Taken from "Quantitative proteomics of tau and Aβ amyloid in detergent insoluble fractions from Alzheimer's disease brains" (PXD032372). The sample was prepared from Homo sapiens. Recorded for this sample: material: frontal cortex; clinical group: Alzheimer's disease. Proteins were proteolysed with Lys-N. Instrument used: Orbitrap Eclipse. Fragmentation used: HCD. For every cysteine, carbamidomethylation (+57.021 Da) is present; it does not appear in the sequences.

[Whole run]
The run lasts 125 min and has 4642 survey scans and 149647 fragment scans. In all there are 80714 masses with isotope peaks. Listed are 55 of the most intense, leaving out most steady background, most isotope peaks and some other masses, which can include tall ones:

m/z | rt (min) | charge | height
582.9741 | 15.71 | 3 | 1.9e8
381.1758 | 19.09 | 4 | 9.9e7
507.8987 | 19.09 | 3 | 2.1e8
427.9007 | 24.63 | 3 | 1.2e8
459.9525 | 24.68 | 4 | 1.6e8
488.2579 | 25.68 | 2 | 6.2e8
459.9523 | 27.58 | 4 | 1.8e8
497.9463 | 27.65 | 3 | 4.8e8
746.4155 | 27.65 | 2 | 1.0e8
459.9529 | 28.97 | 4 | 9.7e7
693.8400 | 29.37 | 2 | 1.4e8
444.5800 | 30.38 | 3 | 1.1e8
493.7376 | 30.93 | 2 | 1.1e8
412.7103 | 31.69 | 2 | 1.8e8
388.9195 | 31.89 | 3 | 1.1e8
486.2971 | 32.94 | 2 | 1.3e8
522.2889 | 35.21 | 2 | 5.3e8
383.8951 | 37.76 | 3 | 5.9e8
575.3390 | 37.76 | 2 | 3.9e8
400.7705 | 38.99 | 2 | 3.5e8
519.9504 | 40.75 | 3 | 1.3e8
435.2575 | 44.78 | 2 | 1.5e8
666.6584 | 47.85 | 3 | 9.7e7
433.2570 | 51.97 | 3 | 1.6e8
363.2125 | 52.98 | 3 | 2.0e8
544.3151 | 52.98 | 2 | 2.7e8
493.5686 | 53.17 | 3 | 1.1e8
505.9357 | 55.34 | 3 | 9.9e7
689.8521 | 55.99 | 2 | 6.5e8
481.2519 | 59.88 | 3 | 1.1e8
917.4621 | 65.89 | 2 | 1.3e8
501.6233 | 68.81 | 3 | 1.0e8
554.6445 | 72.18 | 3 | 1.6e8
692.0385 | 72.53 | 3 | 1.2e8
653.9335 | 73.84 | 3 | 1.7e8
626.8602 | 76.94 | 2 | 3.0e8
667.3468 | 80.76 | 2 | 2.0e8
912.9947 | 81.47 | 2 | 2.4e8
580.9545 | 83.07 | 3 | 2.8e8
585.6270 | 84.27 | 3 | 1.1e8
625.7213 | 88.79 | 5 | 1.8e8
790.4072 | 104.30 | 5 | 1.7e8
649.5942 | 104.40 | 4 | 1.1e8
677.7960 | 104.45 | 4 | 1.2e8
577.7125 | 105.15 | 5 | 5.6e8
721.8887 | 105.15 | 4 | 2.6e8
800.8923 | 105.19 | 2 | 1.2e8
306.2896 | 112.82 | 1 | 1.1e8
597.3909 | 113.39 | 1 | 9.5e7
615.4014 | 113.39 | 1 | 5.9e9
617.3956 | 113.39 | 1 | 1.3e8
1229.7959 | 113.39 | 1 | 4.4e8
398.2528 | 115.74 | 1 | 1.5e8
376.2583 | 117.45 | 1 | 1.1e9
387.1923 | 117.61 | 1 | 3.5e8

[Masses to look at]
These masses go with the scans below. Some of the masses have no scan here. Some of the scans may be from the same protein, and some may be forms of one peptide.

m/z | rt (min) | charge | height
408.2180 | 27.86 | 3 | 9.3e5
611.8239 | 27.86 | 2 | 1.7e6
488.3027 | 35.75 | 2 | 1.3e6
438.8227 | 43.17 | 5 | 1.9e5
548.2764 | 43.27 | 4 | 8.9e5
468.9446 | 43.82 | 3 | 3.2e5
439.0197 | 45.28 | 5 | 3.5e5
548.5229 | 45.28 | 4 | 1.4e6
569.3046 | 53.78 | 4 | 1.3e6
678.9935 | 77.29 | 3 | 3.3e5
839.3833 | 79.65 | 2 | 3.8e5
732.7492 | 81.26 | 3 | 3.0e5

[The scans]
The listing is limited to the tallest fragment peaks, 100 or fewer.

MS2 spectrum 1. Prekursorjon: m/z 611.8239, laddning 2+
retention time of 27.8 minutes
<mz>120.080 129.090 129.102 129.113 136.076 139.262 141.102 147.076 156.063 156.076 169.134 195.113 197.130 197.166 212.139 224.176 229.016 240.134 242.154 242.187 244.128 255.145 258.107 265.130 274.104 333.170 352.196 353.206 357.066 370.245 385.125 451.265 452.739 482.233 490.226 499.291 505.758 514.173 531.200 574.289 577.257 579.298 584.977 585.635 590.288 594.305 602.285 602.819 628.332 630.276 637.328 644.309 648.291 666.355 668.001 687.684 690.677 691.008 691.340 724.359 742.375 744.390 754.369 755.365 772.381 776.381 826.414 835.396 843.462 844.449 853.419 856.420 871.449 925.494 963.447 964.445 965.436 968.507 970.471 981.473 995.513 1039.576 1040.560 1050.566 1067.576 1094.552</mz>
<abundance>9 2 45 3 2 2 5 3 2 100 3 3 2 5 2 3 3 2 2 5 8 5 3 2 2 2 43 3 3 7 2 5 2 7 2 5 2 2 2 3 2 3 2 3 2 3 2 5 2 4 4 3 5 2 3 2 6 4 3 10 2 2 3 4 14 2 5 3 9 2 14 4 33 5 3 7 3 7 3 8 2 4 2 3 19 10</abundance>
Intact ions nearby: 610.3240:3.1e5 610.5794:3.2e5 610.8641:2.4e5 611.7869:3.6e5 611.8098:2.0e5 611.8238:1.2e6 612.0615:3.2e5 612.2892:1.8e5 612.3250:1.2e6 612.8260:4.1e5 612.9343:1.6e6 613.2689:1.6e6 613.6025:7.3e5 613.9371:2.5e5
Proposed peptide: KLQESGEVPVH
Reliability: confident, 99%
From: Protein lin-7 homolog A (LIN7A, O14910)
Assigned peaks: 156.076 is y1 | 255.145 is y2 | 352.196 is y3 | 451.265 is y4 | 637.328 is y6 | 724.359 is y7 | 853.419 is y8 | 981.473 is y9 | 1094.552 is y10 | 242.187 is b2 | 370.245 is b3 | 499.291 is b4 | 772.381 is b7 | 871.449 is b8 | 968.507 is b9 | 1067.576 is b10 | 835.396 is y8-H2O | 963.447 is y9-H2O | 964.445 is y9-NH3 | 482.233 is y9-H2O(2+) | 224.176 is b2-H2O | 754.369 is b7-H2O | 755.365 is b7-NH3 | 1050.566 is b10-NH3 | 744.390 is a7 | 843.462 is a8 | 1039.576 is a10 | 602.819 is parent-H2O(2+) | 169.134 is int. VP-CO | 197.130 is int. VP | 258.107 is int. QE | 274.104 is int. ESG

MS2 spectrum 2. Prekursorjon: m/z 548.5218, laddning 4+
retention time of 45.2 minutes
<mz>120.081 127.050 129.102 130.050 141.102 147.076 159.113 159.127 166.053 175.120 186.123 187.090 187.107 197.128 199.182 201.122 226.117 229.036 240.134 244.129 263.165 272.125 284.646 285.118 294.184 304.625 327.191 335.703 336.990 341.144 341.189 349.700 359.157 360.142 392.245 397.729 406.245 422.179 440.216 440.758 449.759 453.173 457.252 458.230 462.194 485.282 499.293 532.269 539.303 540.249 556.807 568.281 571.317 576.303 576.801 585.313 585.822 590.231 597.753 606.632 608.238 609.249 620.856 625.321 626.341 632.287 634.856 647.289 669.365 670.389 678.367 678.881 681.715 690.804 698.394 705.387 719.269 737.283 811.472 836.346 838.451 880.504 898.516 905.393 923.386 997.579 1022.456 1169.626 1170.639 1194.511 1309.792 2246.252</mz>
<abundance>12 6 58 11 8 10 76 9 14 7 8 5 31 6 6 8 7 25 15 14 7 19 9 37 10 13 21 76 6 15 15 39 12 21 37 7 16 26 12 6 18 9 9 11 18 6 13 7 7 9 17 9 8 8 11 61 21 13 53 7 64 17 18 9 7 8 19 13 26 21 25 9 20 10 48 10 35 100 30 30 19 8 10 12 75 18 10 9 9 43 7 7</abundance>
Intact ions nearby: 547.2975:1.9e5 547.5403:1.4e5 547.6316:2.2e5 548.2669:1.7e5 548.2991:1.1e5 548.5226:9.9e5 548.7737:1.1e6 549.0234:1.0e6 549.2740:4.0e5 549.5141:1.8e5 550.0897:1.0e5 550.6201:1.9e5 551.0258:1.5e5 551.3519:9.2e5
Proposed peptide: KRGDQLLSVN(deam)GVSVEGEHHE
Reliability: confident, 99%
From: Protein lin-7 homolog A (LIN7A, O14910) (or a close relative)
Assigned peaks: 285.118 is y2 | 422.179 is y3 | 608.238 is y5 | 304.625 is y5(2+) | 737.283 is y6 | 836.346 is y7 | 923.386 is y8 | 462.194 is y8(2+) | 1022.456 is y9 | 540.249 is y10(2+) | 1194.511 is y11 | 597.753 is y11(2+) | 647.289 is y12(2+) | 690.804 is y13(2+) | 457.252 is b4 | 585.313 is b5 | 698.394 is b6 | 349.700 is b6(2+) | 811.472 is b7 | 406.245 is b7(2+) | 898.516 is b8 | 449.759 is b8(2+) | 997.579 is b9 | 499.293 is b9(2+) | 556.807 is b10(2+) | 1169.626 is b11 | 634.856 is b12(2+) | 678.367 is b13(2+) | 130.050 is y1-H2O | 590.231 is y5-H2O | 719.269 is y6-H2O | 360.142 is y6-H2O(2+) | 568.281 is b5-NH3 | 284.646 is b5-NH3(2+) | 341.189 is b6-NH3(2+) | 397.729 is b7-NH3(2+) | 880.504 is b8-H2O | 440.758 is b8-H2O(2+) | 576.303 is b11-H2O(2+) | 576.801 is b11-NH3(2+) | 626.341 is b12-NH3(2+) | 669.365 is b13-H2O(2+) | 159.113 is int. SV-CO | 187.107 is int. SV | 201.122 is int. LS | 226.117 is int. GVS-H2O | 244.129 is int. GVS | 272.125 is int. VN(deam)G | 359.157 is int. SVN(deam)G | 453.173 is int. EGEH | 1170.639 is b11 13C

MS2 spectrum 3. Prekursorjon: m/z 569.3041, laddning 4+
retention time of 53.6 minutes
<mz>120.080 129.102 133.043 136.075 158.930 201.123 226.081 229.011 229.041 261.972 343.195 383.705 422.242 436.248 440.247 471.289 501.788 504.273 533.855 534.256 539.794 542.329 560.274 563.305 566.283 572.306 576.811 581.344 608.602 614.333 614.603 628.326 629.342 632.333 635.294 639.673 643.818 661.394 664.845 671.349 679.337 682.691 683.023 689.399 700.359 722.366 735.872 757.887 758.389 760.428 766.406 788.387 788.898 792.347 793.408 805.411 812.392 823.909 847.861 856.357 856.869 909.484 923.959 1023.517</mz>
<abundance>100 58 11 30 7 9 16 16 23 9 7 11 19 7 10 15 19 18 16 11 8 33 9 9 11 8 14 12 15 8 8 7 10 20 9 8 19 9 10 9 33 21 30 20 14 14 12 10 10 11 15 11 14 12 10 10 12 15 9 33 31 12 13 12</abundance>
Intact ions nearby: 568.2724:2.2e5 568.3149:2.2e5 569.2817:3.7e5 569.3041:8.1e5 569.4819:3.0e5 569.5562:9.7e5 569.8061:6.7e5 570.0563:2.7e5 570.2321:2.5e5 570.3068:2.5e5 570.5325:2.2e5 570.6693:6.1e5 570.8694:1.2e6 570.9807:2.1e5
Proposed peptide: KATVAAFAASEGHSHPRVVELP
Reliability: probable, 90%
From: Protein lin-7 homolog A (LIN7A, O14910) (or a close relative)
Assigned peaks: 614.333 is y11(2+) | 722.366 is y13(2+) | 757.887 is y14(2+) | 793.408 is y15(2+) | 471.289 is b5 | 542.329 is b6 | 689.399 is b7 | 760.428 is b8 | 664.845 is b14(2+) | 909.484 is b18(2+) | 639.673 is b19(3+) | 1023.517 is b20(2+) | 682.691 is b20(3+) | 576.811 is y10-H2O(2+) | 343.195 is int. ATVA | 120.080 is Imm-F | 683.023 is b20(3+) 13C | 758.389 is y14(2+) 13C

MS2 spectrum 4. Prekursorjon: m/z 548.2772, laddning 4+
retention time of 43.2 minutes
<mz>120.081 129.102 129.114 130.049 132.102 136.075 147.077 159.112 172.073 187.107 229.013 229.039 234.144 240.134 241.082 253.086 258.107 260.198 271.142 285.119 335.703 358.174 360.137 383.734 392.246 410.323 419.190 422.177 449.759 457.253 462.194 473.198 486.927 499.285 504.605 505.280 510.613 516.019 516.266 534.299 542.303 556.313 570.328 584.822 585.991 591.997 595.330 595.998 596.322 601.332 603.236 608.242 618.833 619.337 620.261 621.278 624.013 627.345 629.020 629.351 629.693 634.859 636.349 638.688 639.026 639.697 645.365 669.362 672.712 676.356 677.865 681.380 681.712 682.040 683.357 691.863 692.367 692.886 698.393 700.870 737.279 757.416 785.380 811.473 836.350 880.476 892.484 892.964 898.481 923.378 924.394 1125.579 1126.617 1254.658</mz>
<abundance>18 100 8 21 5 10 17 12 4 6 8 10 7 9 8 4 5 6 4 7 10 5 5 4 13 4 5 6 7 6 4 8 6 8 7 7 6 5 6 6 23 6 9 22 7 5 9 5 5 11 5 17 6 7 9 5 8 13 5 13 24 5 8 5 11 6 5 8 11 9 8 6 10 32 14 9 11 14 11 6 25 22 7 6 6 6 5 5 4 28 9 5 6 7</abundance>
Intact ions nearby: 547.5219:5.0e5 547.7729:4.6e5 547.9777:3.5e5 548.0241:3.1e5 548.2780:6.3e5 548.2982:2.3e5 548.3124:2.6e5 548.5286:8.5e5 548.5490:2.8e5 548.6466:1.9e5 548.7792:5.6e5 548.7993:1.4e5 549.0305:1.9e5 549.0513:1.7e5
Relative to scan 2, this peptide measures about 0.98 Da lighter. Recurring here: scan 2's b9(2+), y2, y3, y5, y6, y7, y8 and y8(2+). Shifted by that mass, divided by the ion's charge: that scan's b10(2+) to 556.313, b13(2+) to 677.865.
Proposed peptide: KRGDQLLSVNGVSVEGEHHE
Reliability: confident, 99%
From: Protein lin-7 homolog A (LIN7A, O14910) (or a close relative)
Assigned peaks: 285.119 is y2 | 422.177 is y3 | 608.242 is y5 | 737.279 is y6 | 836.350 is y7 | 923.378 is y8 | 462.194 is y8(2+) | 457.253 is b4 | 698.393 is b6 | 811.473 is b7 | 449.759 is b8(2+) | 499.285 is b9(2+) | 556.313 is b10(2+) | 584.822 is b11(2+) | 677.865 is b13(2+) | 130.049 is y1-H2O | 360.137 is y6-H2O(2+) | 669.362 is b13-NH3(2+) | 129.114 is Imm-R
Probably mixed in: KDNDFLNEGQKLHVGEESK, charge 4, m/z 547.52; its peaks: 234.144 is y2 | 358.174 is b3 | 473.198 is b4 | 620.261 is b5 | 785.380 is y7

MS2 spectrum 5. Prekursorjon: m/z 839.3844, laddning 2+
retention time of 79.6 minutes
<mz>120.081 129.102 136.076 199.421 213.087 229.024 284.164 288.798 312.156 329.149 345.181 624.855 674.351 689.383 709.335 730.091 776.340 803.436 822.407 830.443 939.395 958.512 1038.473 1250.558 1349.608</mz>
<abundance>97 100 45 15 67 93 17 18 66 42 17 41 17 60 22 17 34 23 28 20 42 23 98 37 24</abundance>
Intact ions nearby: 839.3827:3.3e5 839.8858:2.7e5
Proposed peptide: KESSSEQYVPDVFY
Reliability: probable, 90%
From: Nuclear protein localization protein 4 homolog (NPLOC4, Q8TAT6)
Assigned peaks: 329.149 is y2 | 345.181 is b3 | 776.340 is b7 | 939.395 is b8 | 1038.473 is b9 | 1250.558 is b11 | 1349.608 is b12 | 213.087 is int. PD | 312.156 is int. VPD | 120.081 is Imm-F | 136.076 is Imm-Y

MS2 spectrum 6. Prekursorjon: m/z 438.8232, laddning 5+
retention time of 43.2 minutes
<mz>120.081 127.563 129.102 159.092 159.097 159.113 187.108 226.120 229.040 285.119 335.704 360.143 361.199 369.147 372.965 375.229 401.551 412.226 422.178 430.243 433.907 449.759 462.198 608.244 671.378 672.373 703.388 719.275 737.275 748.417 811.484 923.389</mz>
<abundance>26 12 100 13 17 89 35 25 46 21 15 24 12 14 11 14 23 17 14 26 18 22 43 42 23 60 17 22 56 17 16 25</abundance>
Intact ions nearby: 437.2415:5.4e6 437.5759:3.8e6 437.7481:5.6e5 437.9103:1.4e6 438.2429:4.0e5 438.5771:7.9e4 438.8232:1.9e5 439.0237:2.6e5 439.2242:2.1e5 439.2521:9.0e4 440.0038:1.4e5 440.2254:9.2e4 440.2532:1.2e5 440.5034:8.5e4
The same neutral mass as scan 4, in a different charge state and at about the same time. Shared peaks include scan 4's b7, b8(2+), y2, y3, y5, y6, y8 and y8(2+).
Proposed peptide: KRGDQLLSVNGVSVEGEHHE
Reliability: probable, 90%
From: Protein lin-7 homolog A (LIN7A, O14910) (or a close relative)
Assigned peaks: 285.119 is y2 | 422.178 is y3 | 608.244 is y5 | 737.275 is y6 | 369.147 is y6(2+) | 923.389 is y8 | 462.198 is y8(2+) | 811.484 is b7 | 449.759 is b8(2+) | 719.275 is y6-H2O | 360.143 is y6-H2O(2+)

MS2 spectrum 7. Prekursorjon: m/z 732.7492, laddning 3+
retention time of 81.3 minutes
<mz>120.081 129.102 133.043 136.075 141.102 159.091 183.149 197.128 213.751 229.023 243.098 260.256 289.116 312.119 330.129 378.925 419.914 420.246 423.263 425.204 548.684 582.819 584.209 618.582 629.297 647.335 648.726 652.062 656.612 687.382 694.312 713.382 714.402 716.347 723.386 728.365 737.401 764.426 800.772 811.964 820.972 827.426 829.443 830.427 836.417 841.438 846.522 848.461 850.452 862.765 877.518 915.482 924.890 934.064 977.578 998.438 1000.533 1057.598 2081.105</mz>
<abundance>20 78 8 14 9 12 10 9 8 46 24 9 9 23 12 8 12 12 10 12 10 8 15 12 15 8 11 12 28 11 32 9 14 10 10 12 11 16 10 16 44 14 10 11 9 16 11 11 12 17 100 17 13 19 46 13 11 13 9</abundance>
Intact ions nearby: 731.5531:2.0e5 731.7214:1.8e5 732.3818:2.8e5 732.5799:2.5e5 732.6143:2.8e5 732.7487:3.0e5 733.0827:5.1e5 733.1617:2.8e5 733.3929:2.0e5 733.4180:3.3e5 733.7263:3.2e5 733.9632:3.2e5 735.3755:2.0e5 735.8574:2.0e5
Proposed peptide: (ac)-AESIIIRVQSPDGVKRITAT
Reliability: probable, 90%
From: Nuclear protein localization protein 4 homolog (NPLOC4, Q8TAT6)
Assigned peaks: 423.263 is y8(2+) | 1057.598 is y10 | 764.426 is y14(2+) | 820.972 is y15(2+) | 877.518 is y16(2+) | 934.064 is y17(2+) | 977.578 is y18(2+) | 243.098 is b2 | 330.129 is b3 | 811.964 is y15-H2O(2+) | 312.119 is b3-H2O | 425.204 is b4-H2O

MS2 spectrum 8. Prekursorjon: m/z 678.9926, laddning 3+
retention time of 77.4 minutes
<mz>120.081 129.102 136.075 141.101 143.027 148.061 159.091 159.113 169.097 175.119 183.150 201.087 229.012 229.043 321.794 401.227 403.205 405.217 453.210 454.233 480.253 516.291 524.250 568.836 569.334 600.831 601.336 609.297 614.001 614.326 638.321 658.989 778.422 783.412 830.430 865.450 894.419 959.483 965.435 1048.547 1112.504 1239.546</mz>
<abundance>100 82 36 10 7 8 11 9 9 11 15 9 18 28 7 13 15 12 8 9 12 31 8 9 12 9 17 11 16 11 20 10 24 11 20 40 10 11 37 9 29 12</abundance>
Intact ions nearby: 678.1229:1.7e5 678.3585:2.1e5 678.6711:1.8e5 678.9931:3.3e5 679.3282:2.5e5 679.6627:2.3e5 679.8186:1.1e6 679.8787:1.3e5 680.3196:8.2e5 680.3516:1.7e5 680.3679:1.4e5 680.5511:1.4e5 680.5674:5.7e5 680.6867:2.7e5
Proposed peptide: KEFGFQNN(deam)GFSVYINRN
Reliability: likely, 75%
Close rivals: KEFGFQN(deam)NGFSVYINRN (unlikely, 10%)
From: Nuclear protein localization protein 4 homolog (NPLOC4, Q8TAT6)
Assigned peaks for the first candidate: 403.205 is y3 | 516.291 is y4 | 778.422 is y6 | 865.450 is y7 | 405.217 is b3 | 609.297 is b5 | 1239.546 is b11-H2O | 120.081 is Imm-F | 136.075 is Imm-Y

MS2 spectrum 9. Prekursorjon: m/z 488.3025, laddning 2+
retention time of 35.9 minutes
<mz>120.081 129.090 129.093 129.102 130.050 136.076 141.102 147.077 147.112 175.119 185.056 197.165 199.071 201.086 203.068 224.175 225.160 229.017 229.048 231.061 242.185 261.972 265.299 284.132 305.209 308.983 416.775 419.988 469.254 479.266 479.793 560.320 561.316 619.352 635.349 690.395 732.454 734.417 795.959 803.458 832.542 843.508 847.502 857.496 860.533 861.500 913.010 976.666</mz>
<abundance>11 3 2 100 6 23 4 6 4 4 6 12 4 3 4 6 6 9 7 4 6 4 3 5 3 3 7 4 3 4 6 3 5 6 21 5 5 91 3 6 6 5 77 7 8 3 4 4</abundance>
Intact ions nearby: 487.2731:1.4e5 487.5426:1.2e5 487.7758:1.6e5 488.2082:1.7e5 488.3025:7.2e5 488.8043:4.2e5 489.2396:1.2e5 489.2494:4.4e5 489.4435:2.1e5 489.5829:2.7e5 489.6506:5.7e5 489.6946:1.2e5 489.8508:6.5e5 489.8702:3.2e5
Proposed peptide: KLVVRYTP
Reliability: probable, 90%
From: Protein lin-7 homolog A (LIN7A, O14910) (or a close relative)
Assigned peaks: 635.349 is y5 | 734.417 is y6 | 847.502 is y7 | 242.185 is b2 | 860.533 is b7 | 224.175 is b2-H2O | 225.160 is b2-NH3 | 843.508 is b7-NH3 | 832.542 is a7 | 479.793 is parent-NH3(2+) | 136.076 is Imm-Y

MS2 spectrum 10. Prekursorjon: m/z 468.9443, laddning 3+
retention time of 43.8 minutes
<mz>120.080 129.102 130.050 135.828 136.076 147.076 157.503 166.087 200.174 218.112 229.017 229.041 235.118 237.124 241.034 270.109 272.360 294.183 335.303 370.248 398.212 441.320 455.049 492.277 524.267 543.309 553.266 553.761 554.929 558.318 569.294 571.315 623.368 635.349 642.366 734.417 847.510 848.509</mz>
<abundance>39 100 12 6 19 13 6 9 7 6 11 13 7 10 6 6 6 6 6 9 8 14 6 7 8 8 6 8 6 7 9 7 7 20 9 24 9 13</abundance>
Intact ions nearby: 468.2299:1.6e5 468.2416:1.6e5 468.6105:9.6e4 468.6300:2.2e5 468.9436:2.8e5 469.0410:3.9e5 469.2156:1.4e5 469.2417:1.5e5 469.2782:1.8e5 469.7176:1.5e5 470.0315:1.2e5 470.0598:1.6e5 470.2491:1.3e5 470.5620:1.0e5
Against scan 9, this peptide measures about 429.22 Da heavier. Recurring here: that scan's y5, y6 and y7.
Proposed peptide: KDSVKLVVRYTP
Reliability: probable, 90%
From: Protein lin-7 homolog A (LIN7A, O14910)
Assigned peaks: 635.349 is y5 | 734.417 is y6 | 847.510 is y7 | 166.087 is b3(2+) | 558.318 is b5 | 136.076 is Imm-Y

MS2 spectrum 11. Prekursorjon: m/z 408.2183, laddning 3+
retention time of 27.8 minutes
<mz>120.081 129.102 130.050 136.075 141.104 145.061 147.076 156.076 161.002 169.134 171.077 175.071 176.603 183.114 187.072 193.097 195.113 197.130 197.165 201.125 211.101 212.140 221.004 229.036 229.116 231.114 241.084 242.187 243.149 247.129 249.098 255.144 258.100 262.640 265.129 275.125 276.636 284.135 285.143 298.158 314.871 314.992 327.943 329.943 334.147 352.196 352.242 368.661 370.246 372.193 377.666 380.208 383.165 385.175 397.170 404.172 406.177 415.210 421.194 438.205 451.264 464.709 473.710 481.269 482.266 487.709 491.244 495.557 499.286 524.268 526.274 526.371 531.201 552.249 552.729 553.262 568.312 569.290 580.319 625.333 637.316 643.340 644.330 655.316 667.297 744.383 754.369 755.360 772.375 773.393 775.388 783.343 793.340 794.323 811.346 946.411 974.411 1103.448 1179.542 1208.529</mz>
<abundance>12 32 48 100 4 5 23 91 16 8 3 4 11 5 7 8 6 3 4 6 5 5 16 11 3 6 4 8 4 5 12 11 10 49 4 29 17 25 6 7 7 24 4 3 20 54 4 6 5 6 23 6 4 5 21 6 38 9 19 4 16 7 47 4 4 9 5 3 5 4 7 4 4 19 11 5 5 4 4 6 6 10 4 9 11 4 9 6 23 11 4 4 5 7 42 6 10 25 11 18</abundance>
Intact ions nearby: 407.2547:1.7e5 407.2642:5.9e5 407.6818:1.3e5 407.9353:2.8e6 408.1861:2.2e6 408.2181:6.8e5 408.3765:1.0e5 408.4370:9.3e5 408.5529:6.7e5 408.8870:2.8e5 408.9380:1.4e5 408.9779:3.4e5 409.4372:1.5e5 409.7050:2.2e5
The same neutral mass as scan 1, at another charge and at about the same time. Recurring here: that scan's b2, b3, b4, b7, y1, y2, y3 and y4.
Proposed peptide: KLQESGEVPVH
Reliability: confident, 99%
From: Protein lin-7 homolog A (LIN7A, O14910)
Assigned peaks: 156.076 is y1 | 255.144 is y2 | 352.196 is y3 | 176.603 is y3(2+) | 451.264 is y4 | 580.319 is y5 | 491.244 is y9(2+) | 242.187 is b2 | 370.246 is b3 | 499.286 is b4 | 643.340 is b6 | 772.375 is b7 | 481.269 is b4-H2O | 482.266 is b4-NH3 | 568.312 is b5-H2O | 569.290 is b5-NH3 | 625.333 is b6-H2O | 754.369 is b7-H2O | 755.360 is b7-NH3 | 744.383 is a7

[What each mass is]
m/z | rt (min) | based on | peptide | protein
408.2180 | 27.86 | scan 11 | KLQESGEVPVH | LIN7A
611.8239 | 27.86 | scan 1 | KLQESGEVPVH | LIN7A
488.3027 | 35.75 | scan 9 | KLVVRYTP | LIN7A (or a close relative)
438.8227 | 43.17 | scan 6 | KRGDQLLSVNGVSVEGEHHE | LIN7A (or a close relative)
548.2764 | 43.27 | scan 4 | KRGDQLLSVNGVSVEGEHHE | LIN7A (or a close relative)
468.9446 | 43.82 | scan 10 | KDSVKLVVRYTP | LIN7A
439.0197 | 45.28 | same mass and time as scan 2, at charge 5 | KRGDQLLSVN(deam)GVSVEGEHHE | LIN7A (or a close relative)
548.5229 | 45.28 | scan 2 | KRGDQLLSVN(deam)GVSVEGEHHE | LIN7A (or a close relative)
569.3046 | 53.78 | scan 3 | KATVAAFAASEGHSHPRVVELP | LIN7A (or a close relative)
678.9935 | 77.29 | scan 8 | KEFGFQNN(deam)GFSVYINRN (uncertain) | NPLOC4
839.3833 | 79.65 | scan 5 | KESSSEQYVPDVFY | NPLOC4
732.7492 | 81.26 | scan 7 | (ac)-AESIIIRVQSPDGVKRITAT | NPLOC4

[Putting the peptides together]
- Scans 1, 2, 3, 4, 6, 9, 10 and 11: 5 peptides of Protein lin-7 homolog A (LIN7A, O14910). These scans cover residues 38-48, 91-112, 150-169 and 179-190 of its 233 residues. 3 of the peptides could also come from a close relative.
- Scans 5, 7 and 8: 3 peptides of Nuclear protein localization protein 4 homolog (NPLOC4, Q8TAT6). These scans cover residues 2-21, 35-51 and 413-426 of its 608 residues.